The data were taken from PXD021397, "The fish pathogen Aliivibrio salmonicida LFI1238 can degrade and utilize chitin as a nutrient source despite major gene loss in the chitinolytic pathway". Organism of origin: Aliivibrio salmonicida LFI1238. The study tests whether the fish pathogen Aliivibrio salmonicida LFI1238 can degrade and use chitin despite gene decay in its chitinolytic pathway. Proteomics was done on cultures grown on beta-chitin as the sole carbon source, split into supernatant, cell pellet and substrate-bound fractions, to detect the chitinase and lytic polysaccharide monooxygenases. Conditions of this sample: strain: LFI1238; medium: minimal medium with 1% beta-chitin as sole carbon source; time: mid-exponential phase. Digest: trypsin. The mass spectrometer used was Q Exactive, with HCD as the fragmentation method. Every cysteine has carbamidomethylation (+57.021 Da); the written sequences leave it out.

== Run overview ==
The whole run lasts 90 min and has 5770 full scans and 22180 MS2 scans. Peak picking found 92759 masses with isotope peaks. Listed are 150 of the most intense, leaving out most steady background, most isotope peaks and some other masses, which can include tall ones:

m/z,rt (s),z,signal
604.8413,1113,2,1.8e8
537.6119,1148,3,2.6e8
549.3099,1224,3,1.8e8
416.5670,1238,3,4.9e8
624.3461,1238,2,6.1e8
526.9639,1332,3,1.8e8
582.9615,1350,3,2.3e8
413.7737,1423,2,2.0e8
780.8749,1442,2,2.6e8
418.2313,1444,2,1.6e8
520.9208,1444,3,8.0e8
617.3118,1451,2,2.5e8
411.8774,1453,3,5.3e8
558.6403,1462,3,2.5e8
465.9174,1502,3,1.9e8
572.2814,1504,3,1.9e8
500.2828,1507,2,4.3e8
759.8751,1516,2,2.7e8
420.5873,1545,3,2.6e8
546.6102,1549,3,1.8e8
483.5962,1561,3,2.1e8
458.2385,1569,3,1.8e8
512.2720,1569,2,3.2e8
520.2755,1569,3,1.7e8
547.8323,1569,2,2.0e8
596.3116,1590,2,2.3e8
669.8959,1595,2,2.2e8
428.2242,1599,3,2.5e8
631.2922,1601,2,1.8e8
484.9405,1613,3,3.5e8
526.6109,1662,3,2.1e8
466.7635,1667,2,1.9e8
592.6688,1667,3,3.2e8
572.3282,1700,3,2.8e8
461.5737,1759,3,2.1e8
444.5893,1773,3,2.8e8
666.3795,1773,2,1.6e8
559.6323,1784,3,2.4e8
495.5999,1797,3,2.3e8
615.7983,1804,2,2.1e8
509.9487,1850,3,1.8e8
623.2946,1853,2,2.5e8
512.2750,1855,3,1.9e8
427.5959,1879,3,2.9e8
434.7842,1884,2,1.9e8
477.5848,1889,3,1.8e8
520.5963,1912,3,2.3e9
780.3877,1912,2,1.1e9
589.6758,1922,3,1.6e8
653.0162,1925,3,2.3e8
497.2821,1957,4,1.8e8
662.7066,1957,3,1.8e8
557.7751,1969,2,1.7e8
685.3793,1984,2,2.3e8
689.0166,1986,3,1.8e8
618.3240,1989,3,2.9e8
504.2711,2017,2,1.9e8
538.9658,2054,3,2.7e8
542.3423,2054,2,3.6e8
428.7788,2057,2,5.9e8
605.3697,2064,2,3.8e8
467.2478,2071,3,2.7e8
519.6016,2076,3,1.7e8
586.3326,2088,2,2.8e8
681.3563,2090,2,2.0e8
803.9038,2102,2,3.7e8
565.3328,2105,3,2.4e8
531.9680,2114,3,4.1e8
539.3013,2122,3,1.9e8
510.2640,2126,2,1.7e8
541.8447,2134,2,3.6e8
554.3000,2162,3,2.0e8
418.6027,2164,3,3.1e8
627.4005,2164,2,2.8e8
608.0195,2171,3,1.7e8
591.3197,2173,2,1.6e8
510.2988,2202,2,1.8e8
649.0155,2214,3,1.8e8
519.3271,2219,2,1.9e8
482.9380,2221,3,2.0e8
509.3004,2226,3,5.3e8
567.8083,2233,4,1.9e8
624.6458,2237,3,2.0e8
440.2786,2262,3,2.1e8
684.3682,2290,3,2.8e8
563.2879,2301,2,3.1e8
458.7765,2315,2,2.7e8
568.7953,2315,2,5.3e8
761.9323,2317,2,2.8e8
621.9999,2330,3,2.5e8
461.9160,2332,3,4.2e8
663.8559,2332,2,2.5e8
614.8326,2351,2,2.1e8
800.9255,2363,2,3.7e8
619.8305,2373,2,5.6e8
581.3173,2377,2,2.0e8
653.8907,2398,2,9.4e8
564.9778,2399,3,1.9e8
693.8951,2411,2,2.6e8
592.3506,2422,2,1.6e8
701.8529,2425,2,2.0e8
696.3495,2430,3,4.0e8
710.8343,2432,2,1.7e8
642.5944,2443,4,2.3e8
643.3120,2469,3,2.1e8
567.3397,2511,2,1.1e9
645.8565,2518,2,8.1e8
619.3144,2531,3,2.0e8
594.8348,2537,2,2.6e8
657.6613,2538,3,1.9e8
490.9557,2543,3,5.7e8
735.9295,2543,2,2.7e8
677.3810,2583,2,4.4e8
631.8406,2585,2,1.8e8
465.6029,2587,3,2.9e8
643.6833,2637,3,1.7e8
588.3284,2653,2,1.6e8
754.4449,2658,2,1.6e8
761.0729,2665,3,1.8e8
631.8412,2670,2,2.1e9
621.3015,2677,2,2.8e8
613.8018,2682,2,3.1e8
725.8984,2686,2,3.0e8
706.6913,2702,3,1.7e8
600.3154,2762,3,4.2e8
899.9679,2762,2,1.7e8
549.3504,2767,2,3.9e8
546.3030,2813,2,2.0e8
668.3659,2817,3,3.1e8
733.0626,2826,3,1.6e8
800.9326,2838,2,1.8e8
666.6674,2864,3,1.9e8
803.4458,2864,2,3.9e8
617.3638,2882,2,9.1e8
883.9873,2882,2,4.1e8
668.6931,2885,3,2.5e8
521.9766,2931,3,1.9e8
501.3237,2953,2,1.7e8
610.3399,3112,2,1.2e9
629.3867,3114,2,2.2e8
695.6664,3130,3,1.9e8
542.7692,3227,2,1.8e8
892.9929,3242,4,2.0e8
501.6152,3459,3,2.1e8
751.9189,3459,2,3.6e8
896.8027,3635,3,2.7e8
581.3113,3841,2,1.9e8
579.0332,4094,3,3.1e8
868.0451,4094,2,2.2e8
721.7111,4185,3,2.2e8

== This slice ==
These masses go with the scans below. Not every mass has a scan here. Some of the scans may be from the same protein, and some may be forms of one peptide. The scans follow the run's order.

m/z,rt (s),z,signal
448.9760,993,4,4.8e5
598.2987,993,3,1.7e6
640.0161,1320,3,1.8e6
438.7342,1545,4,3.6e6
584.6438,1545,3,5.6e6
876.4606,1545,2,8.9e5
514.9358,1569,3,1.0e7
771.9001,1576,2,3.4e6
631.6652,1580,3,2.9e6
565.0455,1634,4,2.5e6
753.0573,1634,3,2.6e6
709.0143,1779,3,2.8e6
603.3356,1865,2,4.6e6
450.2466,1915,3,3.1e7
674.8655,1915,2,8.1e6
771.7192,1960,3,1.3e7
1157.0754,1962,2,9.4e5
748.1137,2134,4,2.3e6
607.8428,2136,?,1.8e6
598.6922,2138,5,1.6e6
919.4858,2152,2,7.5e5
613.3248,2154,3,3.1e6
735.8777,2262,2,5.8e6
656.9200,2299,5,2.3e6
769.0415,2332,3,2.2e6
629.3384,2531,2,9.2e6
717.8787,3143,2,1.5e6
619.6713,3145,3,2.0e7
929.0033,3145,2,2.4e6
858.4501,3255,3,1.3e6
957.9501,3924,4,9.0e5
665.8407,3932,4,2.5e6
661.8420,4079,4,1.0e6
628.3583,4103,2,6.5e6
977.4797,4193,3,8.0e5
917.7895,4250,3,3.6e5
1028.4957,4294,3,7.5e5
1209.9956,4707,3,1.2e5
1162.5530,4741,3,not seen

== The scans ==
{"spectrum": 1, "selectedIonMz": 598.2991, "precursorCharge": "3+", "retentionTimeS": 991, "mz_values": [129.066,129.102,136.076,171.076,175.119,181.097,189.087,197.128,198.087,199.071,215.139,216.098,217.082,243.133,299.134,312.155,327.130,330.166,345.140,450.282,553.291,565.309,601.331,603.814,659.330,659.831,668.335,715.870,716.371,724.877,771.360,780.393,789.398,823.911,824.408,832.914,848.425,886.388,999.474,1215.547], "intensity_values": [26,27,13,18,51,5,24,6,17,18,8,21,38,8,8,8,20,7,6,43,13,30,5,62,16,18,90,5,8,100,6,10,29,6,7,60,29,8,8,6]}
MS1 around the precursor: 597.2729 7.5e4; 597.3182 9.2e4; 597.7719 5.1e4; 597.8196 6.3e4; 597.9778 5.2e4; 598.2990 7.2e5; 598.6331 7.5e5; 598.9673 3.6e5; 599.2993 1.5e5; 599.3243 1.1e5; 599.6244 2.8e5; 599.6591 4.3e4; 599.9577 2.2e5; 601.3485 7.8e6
Fragment assignments:
175.119: y1 +R
450.282: y3 +FK
565.309: y4 +D
848.425: y7 +PAD
553.291: y9++ +TR
603.814: y10++ +T
668.335: y11++ +E
724.877: y12++ +L
789.398: y13++ +E
832.914: y14++ +S
129.066: b2 +GA
216.098: b3 +S
345.140: b4 +E
659.330: y11-H2O++
715.870: y12-H2O++
716.371: y12-NH3++
780.393: y13-H2O++
823.911: y14-H2O++
824.408: y14-NH3++
198.087: b3-H2O
327.130: b4-H2O
189.087: SE-CO internal
199.071: SE-H2O internal
215.139: EL-CO internal
217.082: SE internal
243.133: EL internal
312.155: SEL-H2O internal
330.166: SEL internal
659.831: y11-H2O++ isotope
Candidates:
- GASELETTRPADDFKR, confident, 99%

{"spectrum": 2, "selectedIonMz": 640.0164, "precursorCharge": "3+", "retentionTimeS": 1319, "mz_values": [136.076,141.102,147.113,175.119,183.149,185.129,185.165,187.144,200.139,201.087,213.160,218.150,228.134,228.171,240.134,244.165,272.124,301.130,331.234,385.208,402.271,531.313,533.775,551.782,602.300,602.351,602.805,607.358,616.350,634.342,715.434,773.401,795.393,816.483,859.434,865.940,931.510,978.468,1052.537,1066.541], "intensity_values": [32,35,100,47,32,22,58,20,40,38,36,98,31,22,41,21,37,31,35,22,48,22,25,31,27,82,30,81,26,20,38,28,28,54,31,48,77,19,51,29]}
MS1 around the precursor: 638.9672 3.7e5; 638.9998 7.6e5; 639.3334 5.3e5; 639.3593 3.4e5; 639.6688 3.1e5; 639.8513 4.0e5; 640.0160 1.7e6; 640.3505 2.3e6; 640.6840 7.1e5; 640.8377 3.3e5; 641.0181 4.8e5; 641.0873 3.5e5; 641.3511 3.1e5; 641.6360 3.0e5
Fragment assignments:
147.113: y1 +K
218.150: y2 +A
331.234: y3 +L
402.271: y4 +A
531.313: y5 +E
602.351: y6 +A
715.434: y7 +I
816.483: y8 +T
931.510: y9 +D
228.171: b2 +KV
616.350: b5 +M(+15.99)QL
859.434: b7 +NE
551.782: b9++ +KD
602.300: b10++ +T
200.139: y2-H2O
634.342: prec-NH3+++
185.129: IA internal
201.087: AE internal
228.134: LN internal
272.124: AEA internal
385.208: IAEA internal
602.805: b10++ isotope
Candidates:
- KVM(+15.99)QLNEKDTIAEALAK, confident, 99%

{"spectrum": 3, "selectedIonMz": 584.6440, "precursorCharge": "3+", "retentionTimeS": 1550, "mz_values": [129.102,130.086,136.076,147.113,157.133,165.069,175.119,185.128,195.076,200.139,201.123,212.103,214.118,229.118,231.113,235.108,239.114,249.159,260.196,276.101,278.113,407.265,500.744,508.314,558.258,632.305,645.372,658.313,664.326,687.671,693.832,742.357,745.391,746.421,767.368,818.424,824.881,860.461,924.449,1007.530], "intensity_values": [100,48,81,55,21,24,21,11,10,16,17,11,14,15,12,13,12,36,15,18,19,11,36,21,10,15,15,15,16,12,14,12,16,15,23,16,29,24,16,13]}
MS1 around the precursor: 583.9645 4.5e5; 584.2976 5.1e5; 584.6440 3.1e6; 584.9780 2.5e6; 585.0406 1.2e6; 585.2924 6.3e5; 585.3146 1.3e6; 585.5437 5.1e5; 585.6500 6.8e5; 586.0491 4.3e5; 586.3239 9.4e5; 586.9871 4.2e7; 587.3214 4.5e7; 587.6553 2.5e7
Fragment assignments:
147.113: y1 +K
260.196: y2 +I
407.265: y3 +F
508.314: y4 +T
645.372: y5 +H
746.421: y6 +T
860.461: y7 +N
1007.530: y8 +F
276.101: b2 +M(+15.99)Q
632.305: b5 +KVE
745.391: b6 +L
129.102: y1-H2O
130.086: y1-NH3
212.103: b2-CH4SO
664.326: b11-H2O++
Candidates:
- M(+15.99)QKVELFNTHTFIK, confident, 99%

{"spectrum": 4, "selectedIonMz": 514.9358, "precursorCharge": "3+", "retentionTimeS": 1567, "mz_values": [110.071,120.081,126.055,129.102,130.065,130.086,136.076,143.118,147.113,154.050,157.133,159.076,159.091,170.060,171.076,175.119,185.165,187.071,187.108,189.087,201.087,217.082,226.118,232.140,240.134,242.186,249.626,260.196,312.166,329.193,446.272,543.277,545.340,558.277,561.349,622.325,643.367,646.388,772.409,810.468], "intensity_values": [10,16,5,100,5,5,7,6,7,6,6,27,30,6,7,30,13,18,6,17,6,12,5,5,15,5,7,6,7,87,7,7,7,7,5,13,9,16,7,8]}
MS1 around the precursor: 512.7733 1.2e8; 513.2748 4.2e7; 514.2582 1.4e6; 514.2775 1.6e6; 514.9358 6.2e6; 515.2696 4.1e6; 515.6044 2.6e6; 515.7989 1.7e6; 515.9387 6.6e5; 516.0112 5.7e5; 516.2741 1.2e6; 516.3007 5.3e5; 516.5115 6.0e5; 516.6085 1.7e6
Fragment assignments:
175.119: y1 +R
232.140: y2 +G
329.193: y3 +P
643.367: y5 +KW
772.409: y6 +E
558.277: y9++ +DVE
622.325: y10++ +K
187.071: b2 +DA
543.277: b5 +LKD
312.166: y3-NH3
249.626: y4-NH3++
159.076: a2
242.186: LK internal
159.091: immonium W
Candidates:
- DALKDVEEKWPGR, confident, 99%

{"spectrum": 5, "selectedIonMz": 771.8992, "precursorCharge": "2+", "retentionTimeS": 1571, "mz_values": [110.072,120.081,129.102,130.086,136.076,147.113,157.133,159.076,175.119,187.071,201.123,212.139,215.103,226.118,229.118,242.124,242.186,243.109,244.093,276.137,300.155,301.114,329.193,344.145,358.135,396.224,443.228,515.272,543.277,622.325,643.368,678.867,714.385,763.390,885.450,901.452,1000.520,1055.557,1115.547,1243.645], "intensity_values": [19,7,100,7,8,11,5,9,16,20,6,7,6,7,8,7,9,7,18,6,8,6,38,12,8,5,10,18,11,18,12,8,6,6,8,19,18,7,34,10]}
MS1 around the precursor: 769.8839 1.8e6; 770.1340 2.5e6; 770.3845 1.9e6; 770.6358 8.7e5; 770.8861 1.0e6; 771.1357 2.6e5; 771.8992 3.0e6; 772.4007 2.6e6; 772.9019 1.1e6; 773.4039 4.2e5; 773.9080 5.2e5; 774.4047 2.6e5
Same neutral mass as scan 4, at another charge and at about the same time. Recurring here: that scan's b2, b5, y1, y3, y5 and y10++.
Fragment assignments:
175.119: y1 +R
329.193: y3 +PG
515.272: y4 +W
643.368: y5 +K
901.452: y7 +EE
1000.520: y8 +V
1115.547: y9 +D
1243.645: y10 +K
622.325: y10++
678.867: y11++ +L
714.385: y12++ +A
187.071: b2 +DA
300.155: b3 +L
543.277: b5 +KD
159.076: a2
763.390: prec-NH3++
201.123: VE-CO internal
215.103: DV internal
229.118: VE internal
242.186: LK internal
344.145: DVE internal
Candidates:
- DALKDVEEKWPGR, confident, 99%

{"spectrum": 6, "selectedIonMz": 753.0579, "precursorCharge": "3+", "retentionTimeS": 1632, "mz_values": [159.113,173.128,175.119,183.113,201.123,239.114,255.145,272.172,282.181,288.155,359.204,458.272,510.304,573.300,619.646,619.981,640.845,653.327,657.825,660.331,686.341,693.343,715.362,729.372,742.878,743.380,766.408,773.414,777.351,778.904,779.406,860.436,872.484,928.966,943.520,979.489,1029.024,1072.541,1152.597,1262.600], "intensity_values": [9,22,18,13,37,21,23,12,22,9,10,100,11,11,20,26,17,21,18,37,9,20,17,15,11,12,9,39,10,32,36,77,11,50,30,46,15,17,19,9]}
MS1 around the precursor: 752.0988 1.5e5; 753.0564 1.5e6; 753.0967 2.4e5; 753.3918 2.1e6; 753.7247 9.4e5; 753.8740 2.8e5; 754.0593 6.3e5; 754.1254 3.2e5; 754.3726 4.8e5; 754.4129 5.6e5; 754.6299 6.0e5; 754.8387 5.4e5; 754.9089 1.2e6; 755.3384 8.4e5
Fragment assignments:
175.119: y1 +R
272.172: y2 +P
359.204: y3 +S
458.272: y4 +V
573.300: y5 +D
660.331: y6 +S
773.414: y7 +L
872.484: y8 +V
943.520: y9 +A
729.372: y13++
778.904: y14++ +V
860.436: y15++ +Y
928.966: y16++ +H
979.489: y17++ +T
653.327: y17+++
1029.024: y18++ +V
1072.541: y19++ +S
715.362: y19+++
201.123: b2 +IS
657.825: b11++
693.343: b12++ +A
742.878: b13++ +V
255.145: y2-NH3
183.113: b2-H2O
282.181: b3-H2O
173.128: a2
239.114: TH internal
288.155: SVT internal
743.380: b13++ isotope
779.406: y14++ isotope
Candidates:
- ISVTHYVNREDAVLSDVSPR, confident, 99%

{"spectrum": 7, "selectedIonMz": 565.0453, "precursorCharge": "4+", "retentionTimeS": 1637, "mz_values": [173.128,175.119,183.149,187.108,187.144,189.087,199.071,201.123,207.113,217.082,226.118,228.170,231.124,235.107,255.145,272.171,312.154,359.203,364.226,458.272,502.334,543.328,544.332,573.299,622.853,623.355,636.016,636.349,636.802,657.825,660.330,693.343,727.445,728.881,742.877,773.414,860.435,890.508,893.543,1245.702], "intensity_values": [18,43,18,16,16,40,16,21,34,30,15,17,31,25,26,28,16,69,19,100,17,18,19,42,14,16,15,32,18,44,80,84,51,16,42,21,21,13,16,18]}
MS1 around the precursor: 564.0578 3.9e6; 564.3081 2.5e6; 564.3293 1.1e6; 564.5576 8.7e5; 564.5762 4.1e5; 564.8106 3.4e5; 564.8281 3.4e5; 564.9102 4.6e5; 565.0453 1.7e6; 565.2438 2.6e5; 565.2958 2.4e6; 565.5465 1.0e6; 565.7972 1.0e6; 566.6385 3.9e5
The same neutral mass as scan 6, in a different charge state and at about the same time. The peaks in common include scan 6's y1, y2, y3, y4, y5, y6, y7 and y15++.
Fragment assignments:
175.119: y1 +R
272.171: y2 +P
359.203: y3 +S
458.272: y4 +V
573.299: y5 +D
660.330: y6 +S
773.414: y7 +L
860.435: y15++
201.123: b2 +IS
657.825: b11++
693.343: b12++ +A
742.877: b13++ +V
255.145: y2-NH3
173.128: a2
187.108: SV internal
Candidates:
- ISVTHYVNREDAVLSDVSPR, confident, 99%

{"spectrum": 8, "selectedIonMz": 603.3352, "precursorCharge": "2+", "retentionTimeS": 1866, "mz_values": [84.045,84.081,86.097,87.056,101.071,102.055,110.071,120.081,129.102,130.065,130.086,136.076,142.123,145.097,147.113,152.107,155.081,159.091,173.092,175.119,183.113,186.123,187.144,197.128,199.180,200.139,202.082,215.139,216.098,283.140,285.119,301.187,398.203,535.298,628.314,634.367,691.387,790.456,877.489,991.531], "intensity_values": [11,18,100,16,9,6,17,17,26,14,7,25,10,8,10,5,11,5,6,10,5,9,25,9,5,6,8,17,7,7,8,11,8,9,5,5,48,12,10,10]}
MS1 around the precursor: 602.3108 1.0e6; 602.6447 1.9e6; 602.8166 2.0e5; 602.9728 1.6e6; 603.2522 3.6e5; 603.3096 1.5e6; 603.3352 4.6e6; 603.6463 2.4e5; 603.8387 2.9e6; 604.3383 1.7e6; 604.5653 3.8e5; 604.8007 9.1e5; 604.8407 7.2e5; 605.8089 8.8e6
Fragment assignments:
535.298: y4
634.367: y5 +V
691.387: y6 +G
790.456: y7 +V
877.489: y8 +S
991.531: y9 +N
215.139: b2 +LT
197.128: b2-H2O
398.203: b4-H2O
187.144: a2
301.187: a3
202.082: NS internal
216.098: TN internal
86.097: immonium L/I
87.056: immonium N
120.081: immonium F
Candidates:
- LTNSVGVNVRF, confident, 99%

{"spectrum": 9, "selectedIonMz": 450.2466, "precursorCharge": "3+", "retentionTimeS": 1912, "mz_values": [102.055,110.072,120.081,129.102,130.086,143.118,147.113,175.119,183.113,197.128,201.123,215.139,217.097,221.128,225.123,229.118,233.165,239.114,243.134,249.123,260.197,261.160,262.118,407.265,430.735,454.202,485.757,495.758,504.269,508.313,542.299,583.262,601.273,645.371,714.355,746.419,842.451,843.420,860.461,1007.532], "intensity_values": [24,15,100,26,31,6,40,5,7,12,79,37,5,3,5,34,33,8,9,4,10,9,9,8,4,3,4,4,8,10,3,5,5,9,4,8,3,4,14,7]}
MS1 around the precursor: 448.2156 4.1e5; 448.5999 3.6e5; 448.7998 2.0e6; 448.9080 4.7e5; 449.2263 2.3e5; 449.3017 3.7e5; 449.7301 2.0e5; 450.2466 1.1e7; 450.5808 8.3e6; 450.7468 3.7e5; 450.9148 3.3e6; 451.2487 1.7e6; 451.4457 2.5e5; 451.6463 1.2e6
Relative to scan 3, the neutral mass is about 403.19 Da lighter. The peaks in common include that scan's y1, y2, y3, y4, y5, y6, y7 and y8. Shifted by that mass: scan 3's b5 to 229.118 (b2 here).
Fragment assignments:
147.113: y1 +K
260.197: y2 +I
407.265: y3 +F
508.313: y4 +T
645.371: y5 +H
746.419: y6 +T
860.461: y7 +N
430.735: y7++
1007.532: y8 +F
504.269: y8++
229.118: b2 +VE
129.102: y1-H2O
130.086: y1-NH3
842.451: y7-H2O
495.758: y8-NH3++
201.123: a2
215.139: EL-CO internal
221.128: TF-CO internal
225.123: EL-H2O internal
233.165: LF-CO internal
239.114: TH internal
243.134: EL internal
249.123: TF internal
261.160: LF internal
262.118: FN internal
454.202: NTHT internal
102.055: immonium E
110.072: immonium H
120.081: immonium F
Candidates:
- VELFNTHTFIK, confident, 99%

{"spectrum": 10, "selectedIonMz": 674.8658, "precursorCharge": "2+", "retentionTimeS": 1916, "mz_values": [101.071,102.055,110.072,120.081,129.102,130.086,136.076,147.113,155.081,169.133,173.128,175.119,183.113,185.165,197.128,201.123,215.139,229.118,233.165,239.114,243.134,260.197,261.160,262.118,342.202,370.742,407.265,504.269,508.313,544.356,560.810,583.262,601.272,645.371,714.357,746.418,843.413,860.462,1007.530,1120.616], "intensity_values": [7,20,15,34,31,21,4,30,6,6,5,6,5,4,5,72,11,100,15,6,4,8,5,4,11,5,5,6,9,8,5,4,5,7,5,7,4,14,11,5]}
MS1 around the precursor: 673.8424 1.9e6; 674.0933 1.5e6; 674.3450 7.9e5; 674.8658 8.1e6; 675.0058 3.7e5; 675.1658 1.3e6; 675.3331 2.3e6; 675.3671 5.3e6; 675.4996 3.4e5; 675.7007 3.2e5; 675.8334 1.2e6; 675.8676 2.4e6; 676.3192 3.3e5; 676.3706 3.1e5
The same neutral mass as scan 9, at another charge and at about the same time. The peaks in common include scan 9's y2, y3, y4, y5, y6, y7, y8 and y8++.
Fragment assignments:
147.113: y1 +K
260.197: y2 +I
407.265: y3 +F
508.313: y4 +T
645.371: y5 +H
746.418: y6 +T
860.462: y7 +N
1007.530: y8 +F
504.269: y8++
1120.616: y9 +L
560.810: y9++
229.118: b2 +VE
342.202: b3 +L
129.102: y1-H2O
130.086: y1-NH3
201.123: a2
215.139: EL-CO internal
233.165: LF-CO internal
239.114: TH internal
243.134: EL internal
261.160: LF internal
262.118: FN internal
102.055: immonium E
110.072: immonium H
120.081: immonium F
Candidates:
- VELFNTHTFIK, confident, 99%

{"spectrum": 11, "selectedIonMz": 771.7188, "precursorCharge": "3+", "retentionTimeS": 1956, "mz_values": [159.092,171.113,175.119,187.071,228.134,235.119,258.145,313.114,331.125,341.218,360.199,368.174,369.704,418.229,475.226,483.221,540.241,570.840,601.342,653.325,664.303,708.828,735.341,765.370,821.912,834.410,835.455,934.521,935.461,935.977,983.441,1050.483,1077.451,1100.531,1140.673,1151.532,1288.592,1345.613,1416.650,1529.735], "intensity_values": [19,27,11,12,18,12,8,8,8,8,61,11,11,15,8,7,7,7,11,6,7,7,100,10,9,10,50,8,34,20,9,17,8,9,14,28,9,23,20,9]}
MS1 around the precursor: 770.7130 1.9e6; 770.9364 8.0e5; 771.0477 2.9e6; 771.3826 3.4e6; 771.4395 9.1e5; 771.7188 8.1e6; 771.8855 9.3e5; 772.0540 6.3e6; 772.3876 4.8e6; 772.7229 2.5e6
Fragment assignments:
175.119: y1 +R
360.199: y3 +QG
475.226: y4 +D
735.341: y6 +PY
368.174: y6++
834.410: y7 +V
935.461: y8 +T
1050.483: y9 +D
1151.532: y10 +T
1288.592: y11 +H
1345.613: y12 +G
1416.650: y13 +A
708.828: y13++
1529.735: y14 +L
765.370: y14++
821.912: y15++ +L
1100.531: y22++
171.113: b2 +LG
258.145: b3 +S
664.303: y12-H2O++
483.221: b6-H2O
540.241: b7-H2O
653.325: b8-H2O
187.071: GE internal
228.134: GGL internal
331.125: GSGE internal
341.218: GGLL internal
Candidates:
- LGSGEGGLLLAGHTDTVPYDQGR, confident, 99%

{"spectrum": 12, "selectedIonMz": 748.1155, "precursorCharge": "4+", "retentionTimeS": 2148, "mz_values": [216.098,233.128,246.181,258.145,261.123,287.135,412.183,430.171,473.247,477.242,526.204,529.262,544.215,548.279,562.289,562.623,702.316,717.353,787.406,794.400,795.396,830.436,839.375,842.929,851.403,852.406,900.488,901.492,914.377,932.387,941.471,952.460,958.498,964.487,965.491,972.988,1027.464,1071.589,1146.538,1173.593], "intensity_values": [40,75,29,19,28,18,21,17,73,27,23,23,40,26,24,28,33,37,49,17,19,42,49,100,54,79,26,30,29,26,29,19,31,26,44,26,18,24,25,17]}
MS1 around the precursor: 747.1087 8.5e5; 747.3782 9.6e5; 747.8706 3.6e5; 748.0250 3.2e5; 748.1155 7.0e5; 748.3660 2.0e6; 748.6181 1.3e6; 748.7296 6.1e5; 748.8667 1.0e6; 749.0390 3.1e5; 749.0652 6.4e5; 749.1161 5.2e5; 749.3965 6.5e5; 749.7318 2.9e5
Fragment assignments:
473.247: y4
702.316: y7 +GGD
839.375: y8 +H
952.460: y9 +I
1146.538: y11 +GH
794.400: y15++
842.929: y16++ +P
562.289: y16+++
972.988: y18++ +PY
430.171: b3 +EYH
544.215: b4 +N
932.387: b8
526.204: b4-H2O
914.377: b8-H2O
1027.464: b9-H2O
233.128: PY-CO internal
261.123: PY internal
562.623: y16+++ isotope
Candidates:
- EYHNPGFSIPYPTLNLGHIHGGDSPNR, fairly confident, 90%
Looks chimeric with: GDVSGLIGM(+15.99)VASQSR (2+, m/z 746.88): y4 477.242, b6 529.262, y5 548.279, y8 851.403, y9 964.487

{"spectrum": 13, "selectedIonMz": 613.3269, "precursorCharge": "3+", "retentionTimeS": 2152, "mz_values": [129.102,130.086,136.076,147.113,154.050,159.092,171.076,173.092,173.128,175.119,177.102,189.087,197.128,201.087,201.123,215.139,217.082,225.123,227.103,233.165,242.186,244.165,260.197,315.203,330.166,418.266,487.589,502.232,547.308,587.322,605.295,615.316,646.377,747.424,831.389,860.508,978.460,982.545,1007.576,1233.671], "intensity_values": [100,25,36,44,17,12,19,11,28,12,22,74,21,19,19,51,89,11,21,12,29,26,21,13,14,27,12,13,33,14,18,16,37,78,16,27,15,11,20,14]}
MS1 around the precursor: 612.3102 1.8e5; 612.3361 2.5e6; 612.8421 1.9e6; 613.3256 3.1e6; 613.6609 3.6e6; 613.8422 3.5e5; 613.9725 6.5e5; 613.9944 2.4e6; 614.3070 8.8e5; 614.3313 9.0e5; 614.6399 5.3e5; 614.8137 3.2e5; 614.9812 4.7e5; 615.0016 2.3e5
Fragment assignments:
147.113: y1 +K
260.197: y2 +L
418.266: y4 +SA
547.308: y5 +E
646.377: y6 +V
747.424: y7 +T
860.508: y8 +L
1007.576: y9 +F
1233.671: y11 +PE
217.082: b2 +SE
330.166: b3 +I
605.295: b5 +KM(+15.99)
831.389: b7 +PE
978.460: b8 +F
129.102: y1-H2O
130.086: y1-NH3
242.186: y2-H2O
201.123: y4-NH3++
189.087: a2
197.128: LT-H2O internal
215.139: LT internal
227.103: PE internal
502.232: KM(+15.99)PE internal
Candidates:
- SEIKM(+15.99)PEFLTVESALK, confident, 99%

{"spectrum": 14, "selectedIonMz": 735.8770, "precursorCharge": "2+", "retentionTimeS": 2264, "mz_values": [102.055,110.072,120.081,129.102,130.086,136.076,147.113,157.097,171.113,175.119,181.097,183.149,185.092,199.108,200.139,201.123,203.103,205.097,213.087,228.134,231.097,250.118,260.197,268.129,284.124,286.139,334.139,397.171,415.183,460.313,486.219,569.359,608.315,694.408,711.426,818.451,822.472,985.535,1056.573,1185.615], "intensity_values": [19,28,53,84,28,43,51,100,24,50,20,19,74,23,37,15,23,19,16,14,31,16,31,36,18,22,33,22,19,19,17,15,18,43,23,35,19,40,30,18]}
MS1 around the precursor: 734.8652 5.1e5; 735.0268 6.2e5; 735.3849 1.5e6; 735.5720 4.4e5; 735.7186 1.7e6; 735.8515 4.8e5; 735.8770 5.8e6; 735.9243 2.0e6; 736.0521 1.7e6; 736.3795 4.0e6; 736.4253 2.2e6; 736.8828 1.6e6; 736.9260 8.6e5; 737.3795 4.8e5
Fragment assignments:
147.113: y1 +K
260.197: y2 +L
460.313: y4 +SL
694.408: y6 +SF
822.472: y7 +Q
985.535: y8 +Y
1056.573: y9 +A
1185.615: y10 +E
185.092: b2 +SP
286.139: b3 +T
415.183: b4 +E
486.219: b5 +A
129.102: y1-H2O
130.086: y1-NH3
268.129: b3-H2O
397.171: b4-H2O
157.097: a2
171.113: PT-CO internal
181.097: PT-H2O internal
199.108: PT internal
201.123: SL internal
203.103: TE-CO internal
213.087: TE-H2O internal
231.097: TE internal
102.055: immonium E
120.081: immonium F
136.076: immonium Y
Candidates:
- SPTEAYQSFSLLK, confident, 99%

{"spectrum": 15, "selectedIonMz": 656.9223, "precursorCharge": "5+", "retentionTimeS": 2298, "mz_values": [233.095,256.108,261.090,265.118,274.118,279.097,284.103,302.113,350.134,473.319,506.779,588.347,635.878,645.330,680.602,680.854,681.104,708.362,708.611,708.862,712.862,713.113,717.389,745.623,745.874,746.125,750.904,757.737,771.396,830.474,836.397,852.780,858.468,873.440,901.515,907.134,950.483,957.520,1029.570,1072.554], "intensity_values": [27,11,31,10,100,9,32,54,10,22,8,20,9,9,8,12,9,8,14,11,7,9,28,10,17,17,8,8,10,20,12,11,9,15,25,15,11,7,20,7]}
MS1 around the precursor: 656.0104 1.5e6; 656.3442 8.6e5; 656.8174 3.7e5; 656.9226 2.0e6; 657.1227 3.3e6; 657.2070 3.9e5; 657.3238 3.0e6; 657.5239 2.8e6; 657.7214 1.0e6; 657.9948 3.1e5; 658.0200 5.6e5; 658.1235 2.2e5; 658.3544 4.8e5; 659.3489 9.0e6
Fragment assignments: none
Candidates: no reliable match

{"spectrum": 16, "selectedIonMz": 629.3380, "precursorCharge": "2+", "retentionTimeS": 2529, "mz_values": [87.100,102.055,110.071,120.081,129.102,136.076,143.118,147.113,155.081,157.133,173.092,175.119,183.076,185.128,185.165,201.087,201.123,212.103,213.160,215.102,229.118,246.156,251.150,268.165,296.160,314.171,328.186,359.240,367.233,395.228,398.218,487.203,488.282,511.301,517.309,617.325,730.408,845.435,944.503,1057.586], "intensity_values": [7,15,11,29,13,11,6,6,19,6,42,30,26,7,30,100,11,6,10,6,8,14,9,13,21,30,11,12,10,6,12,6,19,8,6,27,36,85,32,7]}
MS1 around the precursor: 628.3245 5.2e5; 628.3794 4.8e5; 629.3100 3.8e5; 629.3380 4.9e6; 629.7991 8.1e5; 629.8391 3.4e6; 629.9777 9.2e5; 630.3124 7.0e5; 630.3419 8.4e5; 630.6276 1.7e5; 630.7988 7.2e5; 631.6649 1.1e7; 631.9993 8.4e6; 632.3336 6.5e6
Fragment assignments:
175.119: y1 +R
246.156: y2 +A
359.240: y3 +I
488.282: y4 +E
617.325: y5 +E
730.408: y6 +L
845.435: y7 +D
944.503: y8 +V
1057.586: y9 +L
201.087: b2 +EA
314.171: b3 +L
183.076: b2-H2O
296.160: b3-H2O
395.228: b4-H2O
102.055: a1
173.092: a2
157.133: AL-CO internal
185.128: AL internal
185.165: LV-CO internal
201.123: DL-CO internal
213.160: LV internal
215.102: VD internal
229.118: DL internal
328.186: LVD internal
487.203: DLEE internal
Candidates:
- EALVDLEEIAR, confident, 99%

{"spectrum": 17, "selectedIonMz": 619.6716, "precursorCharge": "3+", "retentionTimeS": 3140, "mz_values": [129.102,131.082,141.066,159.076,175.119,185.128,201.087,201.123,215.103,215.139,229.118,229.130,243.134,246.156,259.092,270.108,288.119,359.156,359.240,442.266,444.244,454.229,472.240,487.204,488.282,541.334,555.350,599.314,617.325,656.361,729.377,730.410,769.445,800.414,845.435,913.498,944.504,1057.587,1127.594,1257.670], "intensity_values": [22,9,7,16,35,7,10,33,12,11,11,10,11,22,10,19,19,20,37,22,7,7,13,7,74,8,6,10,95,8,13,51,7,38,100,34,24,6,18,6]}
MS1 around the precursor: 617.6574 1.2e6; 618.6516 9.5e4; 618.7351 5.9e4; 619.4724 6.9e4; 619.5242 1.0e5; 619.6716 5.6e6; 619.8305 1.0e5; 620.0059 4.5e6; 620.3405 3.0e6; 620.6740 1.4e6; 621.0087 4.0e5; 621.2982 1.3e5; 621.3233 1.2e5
Against scan 16, this peptide measures about 599.33 Da heavier. Recurring here: scan 16's y2, y3, y4, y5, y6, y7, y8 and y9. Moved by the same mass: scan 16's b2 to 800.414 (b8 here), b3 to 913.498 (b9 here).
Fragment assignments:
175.119: y1 +R
246.156: y2 +A
359.240: y3 +I
488.282: y4 +E
617.325: y5 +E
730.410: y6 +L
845.435: y7 +D
944.504: y8 +V
1057.587: y9 +L
1257.670: y11 +EA
159.076: b2 +AS
288.119: b3 +E
359.156: b4 +A
472.240: b5 +L
729.377: b7 +KE
800.414: b8 +A
913.498: b9 +L
1127.594: b11 +VD
229.130: y2-NH3
599.314: y5-H2O
141.066: b2-H2O
270.108: b3-H2O
454.229: b5-H2O
131.082: a2
444.244: a5
185.128: AL internal
201.087: EA internal
201.123: DL-CO internal
215.103: VD internal
215.139: LE-CO internal
229.118: DL internal
243.134: LE internal
259.092: EE internal
442.266: EALK internal
487.204: DLEE internal
Candidates:
- ASEALKEALVDLEEIAR, confident, 99%

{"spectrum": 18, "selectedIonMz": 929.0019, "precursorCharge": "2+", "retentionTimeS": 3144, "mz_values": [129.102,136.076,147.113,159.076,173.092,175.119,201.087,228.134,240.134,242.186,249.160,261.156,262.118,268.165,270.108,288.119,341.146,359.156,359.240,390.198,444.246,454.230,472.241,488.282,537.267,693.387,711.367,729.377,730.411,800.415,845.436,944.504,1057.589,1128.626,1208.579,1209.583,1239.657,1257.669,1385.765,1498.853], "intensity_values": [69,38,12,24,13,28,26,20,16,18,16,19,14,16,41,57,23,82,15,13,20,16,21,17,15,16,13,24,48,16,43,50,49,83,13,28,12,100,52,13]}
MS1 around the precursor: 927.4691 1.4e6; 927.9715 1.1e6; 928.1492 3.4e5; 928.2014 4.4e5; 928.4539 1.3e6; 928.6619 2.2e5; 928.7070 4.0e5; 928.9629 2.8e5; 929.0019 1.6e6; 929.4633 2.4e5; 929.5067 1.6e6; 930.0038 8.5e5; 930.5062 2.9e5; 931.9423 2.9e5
Same neutral mass as scan 17, in a different charge state and at about the same time. Shared peaks include that scan's y1, y3, y4, y6, y7, y8, y9 and y11.
Fragment assignments:
175.119: y1 +R
359.240: y3 +IA
488.282: y4 +E
730.411: y6 +LE
845.436: y7 +D
944.504: y8 +V
1057.589: y9 +L
1128.626: y10 +A
1257.669: y11 +E
1385.765: y12 +K
693.387: y12++
1498.853: y13 +L
159.076: b2 +AS
288.119: b3 +E
359.156: b4 +A
472.241: b5 +L
729.377: b7 +KE
800.415: b8 +A
1239.657: y11-H2O
270.108: b3-H2O
341.146: b4-H2O
454.230: b5-H2O
711.367: b7-H2O
444.246: a5
201.087: EA internal
242.186: LK internal
Candidates:
- ASEALKEALVDLEEIAR, confident, 99%
Looks chimeric with: ATINFVGSIDGELFEGGK (2+, m/z 927.47): y1 147.113, b2 173.092, y3 261.156, y4 390.198, y5 537.267, y12 1208.579

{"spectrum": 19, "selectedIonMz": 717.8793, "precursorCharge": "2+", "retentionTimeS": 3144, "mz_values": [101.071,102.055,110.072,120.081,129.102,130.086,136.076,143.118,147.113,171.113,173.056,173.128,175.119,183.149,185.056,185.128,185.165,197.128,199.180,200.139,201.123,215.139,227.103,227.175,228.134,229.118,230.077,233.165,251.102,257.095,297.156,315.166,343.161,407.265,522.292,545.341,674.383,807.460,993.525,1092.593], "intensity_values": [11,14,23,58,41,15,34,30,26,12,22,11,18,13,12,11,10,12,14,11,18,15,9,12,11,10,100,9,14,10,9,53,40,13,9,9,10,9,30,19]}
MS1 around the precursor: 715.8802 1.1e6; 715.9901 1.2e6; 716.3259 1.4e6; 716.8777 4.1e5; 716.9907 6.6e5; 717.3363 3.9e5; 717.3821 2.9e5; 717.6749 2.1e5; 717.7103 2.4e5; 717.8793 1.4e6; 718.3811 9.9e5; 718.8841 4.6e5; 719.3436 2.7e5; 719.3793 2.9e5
Fragment assignments:
147.113: y1 +K
407.265: y3 +FI
522.292: y4 +D
807.460: y7 +ATL
993.525: y9 +GE
1092.593: y10 +V
173.056: b2 +DG
230.077: b3 +G
343.161: b4 +I
129.102: y1-H2O
130.086: y1-NH3
315.166: a4
143.118: GI-CO internal
171.113: GI internal
197.128: TL-H2O internal
201.123: LD-CO internal
215.139: TL internal
228.134: GGI internal
229.118: LD internal
102.055: immonium E
120.081: immonium F
Candidates:
- DGGIVGEATLDFIK, confident, 99%

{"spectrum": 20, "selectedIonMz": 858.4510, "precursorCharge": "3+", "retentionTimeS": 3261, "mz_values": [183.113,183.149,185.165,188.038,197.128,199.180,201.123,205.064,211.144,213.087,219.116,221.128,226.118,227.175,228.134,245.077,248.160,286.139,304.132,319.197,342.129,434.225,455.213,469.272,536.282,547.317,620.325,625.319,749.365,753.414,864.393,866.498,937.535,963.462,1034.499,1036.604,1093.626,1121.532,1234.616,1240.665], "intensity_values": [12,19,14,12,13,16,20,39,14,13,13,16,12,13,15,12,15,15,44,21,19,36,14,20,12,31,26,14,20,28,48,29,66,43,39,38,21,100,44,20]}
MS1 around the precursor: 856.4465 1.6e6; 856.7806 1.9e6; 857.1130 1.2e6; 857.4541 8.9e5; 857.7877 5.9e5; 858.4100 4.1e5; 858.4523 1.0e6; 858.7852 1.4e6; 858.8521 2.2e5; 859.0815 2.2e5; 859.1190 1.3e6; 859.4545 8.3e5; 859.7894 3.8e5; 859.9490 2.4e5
Fragment assignments:
248.160: y2 +TK
319.197: y3 +A
434.225: y4 +D
620.325: y6 +SV
749.365: y7 +E
864.393: y8 +D
963.462: y9 +V
1034.499: y10 +A
1121.532: y11 +S
1234.616: y12 +I
753.414: b7
866.498: b8 +I
937.535: b9 +A
469.272: b9++
1036.604: b10 +V
1093.626: b11 +G
547.317: b11++
1240.665: b12 +M(+15.99)
183.113: IS-H2O internal
201.123: IS internal
205.064: GM(+15.99) internal
213.087: PD internal
228.134: AVG internal
245.077: DE internal
286.139: AVD internal
304.132: VGM(+15.99) internal
342.129: PDE internal
455.213: PDEI internal
625.319: PDEIAV internal
Candidates:
- LGLKPDEIAVGM(+15.99)VISAVDESVDATK, confident, 99%

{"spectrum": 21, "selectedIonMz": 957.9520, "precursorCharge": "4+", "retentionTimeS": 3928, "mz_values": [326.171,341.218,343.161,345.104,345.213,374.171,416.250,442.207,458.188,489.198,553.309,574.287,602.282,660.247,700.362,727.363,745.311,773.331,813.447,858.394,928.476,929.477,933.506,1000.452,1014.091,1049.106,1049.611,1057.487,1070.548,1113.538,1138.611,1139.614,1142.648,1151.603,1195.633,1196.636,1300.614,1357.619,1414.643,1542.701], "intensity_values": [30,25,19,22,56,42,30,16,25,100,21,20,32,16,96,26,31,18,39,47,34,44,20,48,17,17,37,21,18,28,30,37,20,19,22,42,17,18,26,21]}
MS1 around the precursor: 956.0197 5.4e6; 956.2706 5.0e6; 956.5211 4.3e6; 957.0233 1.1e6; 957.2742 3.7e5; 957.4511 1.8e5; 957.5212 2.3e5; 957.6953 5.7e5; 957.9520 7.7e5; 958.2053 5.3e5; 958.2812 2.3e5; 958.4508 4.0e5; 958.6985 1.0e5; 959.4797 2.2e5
Fragment assignments: none
Candidates: no confident match

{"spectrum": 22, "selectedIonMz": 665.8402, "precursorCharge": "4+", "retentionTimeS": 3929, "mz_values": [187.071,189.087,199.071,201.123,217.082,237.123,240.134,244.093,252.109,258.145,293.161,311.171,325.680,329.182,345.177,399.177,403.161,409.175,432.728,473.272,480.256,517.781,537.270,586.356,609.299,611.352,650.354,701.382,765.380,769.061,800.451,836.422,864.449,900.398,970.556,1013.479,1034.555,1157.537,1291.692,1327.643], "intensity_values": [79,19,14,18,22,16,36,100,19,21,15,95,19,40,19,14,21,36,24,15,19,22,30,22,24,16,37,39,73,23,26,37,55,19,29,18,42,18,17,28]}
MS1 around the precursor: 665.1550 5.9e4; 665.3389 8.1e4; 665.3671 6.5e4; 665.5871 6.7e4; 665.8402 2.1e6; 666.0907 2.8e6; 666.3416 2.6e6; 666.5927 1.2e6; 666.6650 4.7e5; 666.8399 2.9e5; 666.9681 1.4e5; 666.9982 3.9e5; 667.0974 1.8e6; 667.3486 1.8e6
Fragment assignments:
409.175: y3 +M(+15.99)DK
537.270: y4 +K
650.354: y5 +L
325.680: y5++
765.380: y6 +D
864.449: y7 +V
432.728: y7++
1034.555: y9 +GL
517.781: y9++
1291.692: y12 +SGL
187.071: b2 +AD
244.093: b3 +G
345.177: y3-CH4SO
473.272: y4-CH4SO
586.356: y5-CH4SO
701.382: y6-CH4SO
800.451: y7-CH4SO
970.556: y9-CH4SO
189.087: SE-CO internal
199.071: SE-H2O internal
201.123: LS internal
217.082: SE internal
240.134: GLS-H2O internal
252.109: NH internal
258.145: GLS internal
399.177: NHF internal
403.161: SEW internal
Candidates:
- ADGLSEWVNHFISGLGLVDLKM(+15.99)DK, fairly confident, 90%

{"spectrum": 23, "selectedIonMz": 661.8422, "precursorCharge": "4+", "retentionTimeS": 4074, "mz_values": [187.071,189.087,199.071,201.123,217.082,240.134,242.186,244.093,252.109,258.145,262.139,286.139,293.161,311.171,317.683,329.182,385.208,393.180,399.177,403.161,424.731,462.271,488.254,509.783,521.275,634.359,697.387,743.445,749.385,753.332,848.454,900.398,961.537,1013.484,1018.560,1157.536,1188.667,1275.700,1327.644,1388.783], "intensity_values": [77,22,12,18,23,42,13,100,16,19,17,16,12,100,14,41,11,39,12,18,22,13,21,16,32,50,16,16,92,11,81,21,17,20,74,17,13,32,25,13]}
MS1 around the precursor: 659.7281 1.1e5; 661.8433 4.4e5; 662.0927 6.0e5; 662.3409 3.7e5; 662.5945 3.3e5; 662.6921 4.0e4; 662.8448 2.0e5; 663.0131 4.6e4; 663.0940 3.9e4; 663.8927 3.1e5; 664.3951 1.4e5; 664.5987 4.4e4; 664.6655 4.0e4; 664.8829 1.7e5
Against scan 22, the neutral mass is about 15.99 Da lighter. Shared peaks include that scan's b2 and b3. Shifted by that mass, divided by the ion's charge: scan 22's y3 to 393.180, y4 to 521.275, y5 to 634.359, y5++ to 317.683, y6 to 749.385.
Fragment assignments:
262.139: y2 +DK
393.180: y3 +M
521.275: y4 +K
634.359: y5 +L
317.683: y5++
749.385: y6 +D
848.454: y7 +V
424.731: y7++
961.537: y8 +L
1018.560: y9 +G
509.783: y9++
1188.667: y11 +GL
1275.700: y12 +S
1388.783: y13 +I
187.071: b2 +AD
244.093: b3 +G
189.087: SE-CO internal
199.071: SE-H2O internal
201.123: LS internal
217.082: SE internal
240.134: GLS-H2O internal
242.186: LK internal
252.109: NH internal
258.145: GLS internal
286.139: DGL internal
385.208: GLVD internal
399.177: NHF internal
403.161: SEW internal
488.254: DLKM internal
Candidates:
- ADGLSEWVNHFISGLGLVDLKMDK, confident, 99%

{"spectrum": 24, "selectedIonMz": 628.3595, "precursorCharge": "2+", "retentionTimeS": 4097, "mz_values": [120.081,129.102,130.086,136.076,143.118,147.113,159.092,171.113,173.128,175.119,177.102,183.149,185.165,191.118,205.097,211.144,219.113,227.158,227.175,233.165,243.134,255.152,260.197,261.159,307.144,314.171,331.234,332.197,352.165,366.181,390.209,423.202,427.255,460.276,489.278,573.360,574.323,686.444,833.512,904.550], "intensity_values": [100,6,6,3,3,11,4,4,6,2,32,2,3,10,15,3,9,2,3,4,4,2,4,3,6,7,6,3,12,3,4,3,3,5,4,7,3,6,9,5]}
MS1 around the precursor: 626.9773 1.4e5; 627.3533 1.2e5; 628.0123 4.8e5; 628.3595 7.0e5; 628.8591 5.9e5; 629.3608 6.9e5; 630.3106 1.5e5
Fragment assignments:
147.113: y1 +K
260.197: y2 +I
331.234: y3 +A
460.276: y4 +E
573.360: y5 +L
686.444: y6 +I
833.512: y7 +F
904.550: y8 +A
205.097: b2 +GF
352.165: b3 +F
423.202: b4 +A
129.102: y1-H2O
130.086: y1-NH3
177.102: a2
191.118: FA-CO internal
219.113: FA internal
227.175: IL internal
233.165: FI-CO internal
243.134: LE internal
261.159: FI internal
314.171: LEA internal
332.197: AFI internal
366.181: FFA internal
427.255: ILEA internal
120.081: immonium F
Candidates:
- GFFAFILEAIK, confident, 99%

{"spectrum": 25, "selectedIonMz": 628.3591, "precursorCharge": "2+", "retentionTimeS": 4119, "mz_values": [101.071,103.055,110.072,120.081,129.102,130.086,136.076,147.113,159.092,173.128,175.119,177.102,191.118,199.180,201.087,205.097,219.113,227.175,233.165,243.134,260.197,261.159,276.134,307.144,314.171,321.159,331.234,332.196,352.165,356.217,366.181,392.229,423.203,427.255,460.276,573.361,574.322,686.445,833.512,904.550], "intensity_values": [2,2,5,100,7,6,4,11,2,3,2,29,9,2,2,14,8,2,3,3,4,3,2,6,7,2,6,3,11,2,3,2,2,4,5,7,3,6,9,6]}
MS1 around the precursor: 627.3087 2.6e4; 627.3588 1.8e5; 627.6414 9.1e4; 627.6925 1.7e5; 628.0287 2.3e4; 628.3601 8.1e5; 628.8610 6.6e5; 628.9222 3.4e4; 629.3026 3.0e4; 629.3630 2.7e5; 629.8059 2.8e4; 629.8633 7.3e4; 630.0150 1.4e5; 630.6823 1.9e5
Same precursor as scan 24 and at about the same time. Recurring here: that scan's y1, y2, y3, y4, y5, y6, y7 and y8.
Fragment assignments:
147.113: y1 +K
260.197: y2 +I
331.234: y3 +A
460.276: y4 +E
573.361: y5 +L
686.445: y6 +I
833.512: y7 +F
904.550: y8 +A
205.097: b2 +GF
352.165: b3 +F
423.203: b4 +A
129.102: y1-H2O
130.086: y1-NH3
177.102: a2
191.118: FA-CO internal
199.180: IL-CO internal
201.087: EA internal
219.113: FA internal
227.175: IL internal
233.165: FI-CO internal
243.134: LE internal
261.159: FI internal
314.171: LEA internal
332.196: AFI internal
356.217: ILE internal
366.181: FFA internal
427.255: ILEA internal
120.081: immonium F
Candidates:
- GFFAFILEAIK, confident, 99%

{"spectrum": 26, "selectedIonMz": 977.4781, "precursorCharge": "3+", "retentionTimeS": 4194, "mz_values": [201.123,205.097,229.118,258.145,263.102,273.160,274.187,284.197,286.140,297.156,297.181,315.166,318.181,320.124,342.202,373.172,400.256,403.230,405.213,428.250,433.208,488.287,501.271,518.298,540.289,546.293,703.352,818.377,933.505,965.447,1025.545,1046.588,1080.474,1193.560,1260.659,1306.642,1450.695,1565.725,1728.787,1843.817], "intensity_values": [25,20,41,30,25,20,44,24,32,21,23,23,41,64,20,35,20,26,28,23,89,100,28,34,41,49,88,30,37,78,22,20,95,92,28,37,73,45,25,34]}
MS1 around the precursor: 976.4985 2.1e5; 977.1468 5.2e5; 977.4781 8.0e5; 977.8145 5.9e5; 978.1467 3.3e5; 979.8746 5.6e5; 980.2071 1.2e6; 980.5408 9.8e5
Fragment assignments:
274.187: y2 +VR
403.230: y3 +E
540.289: y4 +H
703.352: y5 +Y
818.377: y6 +D
965.447: y7 +F
1080.474: y8 +D
1193.560: y9 +L
1306.642: y10 +L
1450.695: y12 +GS
1565.725: y13 +D
1728.787: y14 +Y
1843.817: y15 +D
229.118: b2 +LD
433.208: b4 +FG
546.293: b5 +I
201.123: a2
405.213: a4
518.298: a5
205.097: FG internal
258.145: GIS internal
263.102: DF internal
284.197: GIL internal
286.140: GID internal
315.166: GISG internal
318.181: FGI internal
320.124: DFG internal
342.202: LLD internal
373.172: SGID internal
Candidates:
- LDFGILGISGIDYDGSLLDFDYHEVR isolated at M+1, confident, 99%

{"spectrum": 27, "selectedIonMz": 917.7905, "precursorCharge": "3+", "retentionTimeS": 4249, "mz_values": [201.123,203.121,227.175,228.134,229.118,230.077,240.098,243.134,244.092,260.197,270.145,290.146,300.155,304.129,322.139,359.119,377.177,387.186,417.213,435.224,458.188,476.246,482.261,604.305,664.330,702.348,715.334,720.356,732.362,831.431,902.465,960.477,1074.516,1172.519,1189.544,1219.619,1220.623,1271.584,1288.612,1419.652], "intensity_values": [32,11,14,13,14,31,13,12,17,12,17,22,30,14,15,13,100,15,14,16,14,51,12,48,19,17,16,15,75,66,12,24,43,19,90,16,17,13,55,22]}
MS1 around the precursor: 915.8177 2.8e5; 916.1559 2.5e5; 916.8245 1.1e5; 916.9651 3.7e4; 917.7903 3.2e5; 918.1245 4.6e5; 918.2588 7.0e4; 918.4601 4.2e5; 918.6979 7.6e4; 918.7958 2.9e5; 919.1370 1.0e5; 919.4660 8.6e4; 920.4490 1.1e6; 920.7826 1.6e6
Fragment assignments:
290.146: y2 +DR
377.177: y3 +S
476.246: y4 +V
604.305: y5 +Q
732.362: y6 +Q
831.431: y7 +V
960.477: y8 +E
1074.516: y9 +N
1189.544: y10 +D
1288.612: y11 +V
1419.652: y12 +M
201.123: b2 +IS
435.224: b4 +SF
720.356: b7 +LDG
1219.619: b12
715.334: y6-NH3
1172.519: y10-NH3
1271.584: y11-NH3
270.145: b3-H2O
417.213: b4-H2O
702.348: b7-H2O
902.465: b9-H2O
228.134: VQ internal
229.118: LD internal
230.077: DN internal
243.134: EL internal
244.092: NE internal
300.155: LGE internal
304.129: SSF-H2O internal
322.139: SSF internal
359.119: DNE internal
387.186: SLGE internal
458.188: VDNE internal
1220.623: b12 isotope
Candidates:
- ISSFLDGISLGELMVDNEVQQVSDR, confident, 99%

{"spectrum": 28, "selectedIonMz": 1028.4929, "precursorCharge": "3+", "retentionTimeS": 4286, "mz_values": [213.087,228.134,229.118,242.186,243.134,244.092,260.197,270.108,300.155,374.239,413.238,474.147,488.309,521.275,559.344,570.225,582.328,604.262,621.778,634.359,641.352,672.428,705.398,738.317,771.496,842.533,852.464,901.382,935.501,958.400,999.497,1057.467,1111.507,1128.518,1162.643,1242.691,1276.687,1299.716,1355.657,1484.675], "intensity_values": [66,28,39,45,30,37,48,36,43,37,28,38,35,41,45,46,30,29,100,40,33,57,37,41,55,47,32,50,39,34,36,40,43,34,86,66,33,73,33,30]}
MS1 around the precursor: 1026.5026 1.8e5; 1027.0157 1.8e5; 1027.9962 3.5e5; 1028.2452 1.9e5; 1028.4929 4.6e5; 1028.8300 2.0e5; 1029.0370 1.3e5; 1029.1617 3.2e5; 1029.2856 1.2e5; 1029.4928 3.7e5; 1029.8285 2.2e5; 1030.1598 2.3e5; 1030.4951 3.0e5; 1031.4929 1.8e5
Fragment assignments:
260.197: y2 +LK
374.239: y3 +N
521.275: y4 +M(+15.99)
634.359: y5 +L
705.398: y6 +A
852.464: y7 +F
999.497: y8 +M(+15.99)
570.225: b6
738.317: b8 +PA
901.382: b9 +Y
958.400: b10 +G
1057.467: b11 +V
621.778: b13++ +NA
1484.675: b15 +LE
242.186: y2-H2O
935.501: y8-CH4SO
Candidates:
- SGHSSNPAYGVNALEIMNEIM(+15.99)FALM(+15.99)NLK, confident, 98%

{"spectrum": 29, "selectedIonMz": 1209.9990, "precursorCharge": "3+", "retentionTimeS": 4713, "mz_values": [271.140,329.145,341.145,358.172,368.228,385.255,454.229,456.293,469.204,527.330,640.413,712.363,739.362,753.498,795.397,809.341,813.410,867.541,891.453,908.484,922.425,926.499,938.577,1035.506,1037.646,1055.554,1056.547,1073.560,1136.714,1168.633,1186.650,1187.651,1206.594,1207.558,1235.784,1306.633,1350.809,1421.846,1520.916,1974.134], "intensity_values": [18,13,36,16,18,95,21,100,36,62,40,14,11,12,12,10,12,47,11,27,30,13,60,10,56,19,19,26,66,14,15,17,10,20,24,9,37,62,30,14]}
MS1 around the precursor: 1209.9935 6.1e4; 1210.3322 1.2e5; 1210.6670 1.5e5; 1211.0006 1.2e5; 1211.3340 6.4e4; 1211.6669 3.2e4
Fragment assignments:
385.255: y3 +PLR
456.293: y4 +A
527.330: y5 +A
640.413: y6 +L
753.498: y7 +I
867.541: y8 +N
938.577: y9 +A
1037.646: y10 +V
1136.714: y11 +V
1235.784: y12 +V
1350.809: y13 +D
1421.846: y14 +A
1520.916: y15 +V
1974.134: y19
271.140: b3 +NGV
712.363: b7
813.410: b8 +T
926.499: b9 +L
1073.560: b10 +F
1186.650: b11 +L
368.228: y3-NH3
795.397: b8-H2O
908.484: b9-H2O
1055.554: b10-H2O
1168.633: b11-H2O
329.145: AEQ internal
341.145: PQD internal
454.229: LPQD internal
469.204: PQDQ internal
1187.651: b11 isotope
Candidates:
- NGVAEQLTLFLPQDQPENLVADVVVANILAAPLR, confident, 99%

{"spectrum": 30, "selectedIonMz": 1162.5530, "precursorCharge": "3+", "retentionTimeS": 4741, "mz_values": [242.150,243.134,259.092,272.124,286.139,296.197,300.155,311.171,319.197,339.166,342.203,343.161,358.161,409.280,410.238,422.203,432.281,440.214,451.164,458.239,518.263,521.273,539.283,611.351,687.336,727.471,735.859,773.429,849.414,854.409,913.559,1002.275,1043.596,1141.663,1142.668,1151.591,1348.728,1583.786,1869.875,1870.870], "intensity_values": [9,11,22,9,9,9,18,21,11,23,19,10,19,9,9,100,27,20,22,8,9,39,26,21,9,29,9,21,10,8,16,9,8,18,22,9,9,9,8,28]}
Fragment assignments: none
Candidates: not identified

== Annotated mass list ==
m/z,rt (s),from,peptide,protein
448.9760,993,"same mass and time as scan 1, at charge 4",GASELETTRPADDFKR,napB
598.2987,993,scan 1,GASELETTRPADDFKR,napB
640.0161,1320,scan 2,KVM(+15.99)QLNEKDTIAEALAK,glpR
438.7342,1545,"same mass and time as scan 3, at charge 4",M(+15.99)QKVELFNTHTFIK,Membrane protein (B6EHF6)
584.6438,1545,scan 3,M(+15.99)QKVELFNTHTFIK,Membrane protein (B6EHF6)
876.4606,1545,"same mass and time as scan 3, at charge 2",M(+15.99)QKVELFNTHTFIK,Membrane protein (B6EHF6)
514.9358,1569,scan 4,DALKDVEEKWPGR,argE
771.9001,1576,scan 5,DALKDVEEKWPGR,argE
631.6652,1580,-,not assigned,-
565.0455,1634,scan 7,ISVTHYVNREDAVLSDVSPR,napB
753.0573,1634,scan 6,ISVTHYVNREDAVLSDVSPR,napB
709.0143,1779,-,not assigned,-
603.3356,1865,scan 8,LTNSVGVNVRF,iscR
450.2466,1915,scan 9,VELFNTHTFIK,Membrane protein (B6EHF6)
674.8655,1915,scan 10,VELFNTHTFIK,Membrane protein (B6EHF6)
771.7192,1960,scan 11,LGSGEGGLLLAGHTDTVPYDQGR,argE
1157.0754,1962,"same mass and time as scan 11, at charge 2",LGSGEGGLLLAGHTDTVPYDQGR,argE
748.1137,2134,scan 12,EYHNPGFSIPYPTLNLGHIHGGDSPNR,argE
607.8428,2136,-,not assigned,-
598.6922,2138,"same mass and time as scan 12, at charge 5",EYHNPGFSIPYPTLNLGHIHGGDSPNR,argE
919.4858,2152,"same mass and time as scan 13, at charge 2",SEIKM(+15.99)PEFLTVESALK,VSAL_I2539
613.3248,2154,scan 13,SEIKM(+15.99)PEFLTVESALK,VSAL_I2539
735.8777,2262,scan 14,SPTEAYQSFSLLK,DUF86 domain-containing protein (B6EHF0)
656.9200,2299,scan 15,not assigned,-
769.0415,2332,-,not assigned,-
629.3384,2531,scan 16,EALVDLEEIAR,VSAL_I2539
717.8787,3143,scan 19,DGGIVGEATLDFIK,glpR
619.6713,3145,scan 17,ASEALKEALVDLEEIAR,VSAL_I2539
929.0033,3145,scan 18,ASEALKEALVDLEEIAR,VSAL_I2539
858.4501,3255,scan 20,LGLKPDEIAVGM(+15.99)VISAVDESVDATK,iscR
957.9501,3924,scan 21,not assigned,-
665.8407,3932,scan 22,ADGLSEWVNHFISGLGLVDLKM(+15.99)DK,VSAL_I2539
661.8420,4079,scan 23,ADGLSEWVNHFISGLGLVDLKMDK,VSAL_I2539
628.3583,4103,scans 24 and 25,GFFAFILEAIK,argE
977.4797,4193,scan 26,LDFGILGISGIDYDGSLLDFDYHEVR isolated at M+1,glpR
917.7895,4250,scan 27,ISSFLDGISLGELMVDNEVQQVSDR,iscR
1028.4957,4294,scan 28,SGHSSNPAYGVNALEIMNEIM(+15.99)FALM(+15.99)NLK,argE
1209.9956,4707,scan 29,NGVAEQLTLFLPQDQPENLVADVVVANILAAPLR,prmA
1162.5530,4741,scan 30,not assigned,-

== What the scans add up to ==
- Scans 1, 6 and 7: 2 peptides of Periplasmic nitrate reductase, electron transfer subunit (napB, B6EJR8). These scans cover residues 43-58 and 109-128 of its 157 residues.
- Scans 2, 19 and 26: 3 peptides of Glycerol-3-phosphate repressor protein (glpR, B6ER10). These scans cover residues 71-87, 149-162 and 166-191 of its 255 residues.
- Scans 3, 9 and 10: 2 peptides of Membrane protein (VSAL_I3051, B6EHF6). These scans cover residues 21-34 of its 109 residues.
- Scans 4, 5, 11, 12, 24, 25 and 28: 5 peptides of Acetylornithine deacetylase (argE, B6EMN5). These scans cover residues 64-86, 111-121, 189-216, 222-248 and 276-288 of its 378 residues.
- Scans 8, 20 and 27: 3 peptides of HTH-type transcriptional regulator IscR (iscR, B6EGX4). These scans cover residues 67-91, 117-141 and 158-168 of its 168 residues.
- Scans 13, 16, 17, 18, 22 and 23: 4 peptides of UPF0149 protein VSAL_I2539 (VSAL_I2539, B6EKP3). These scans cover residues 2-17 and 102-142 of its 189 residues.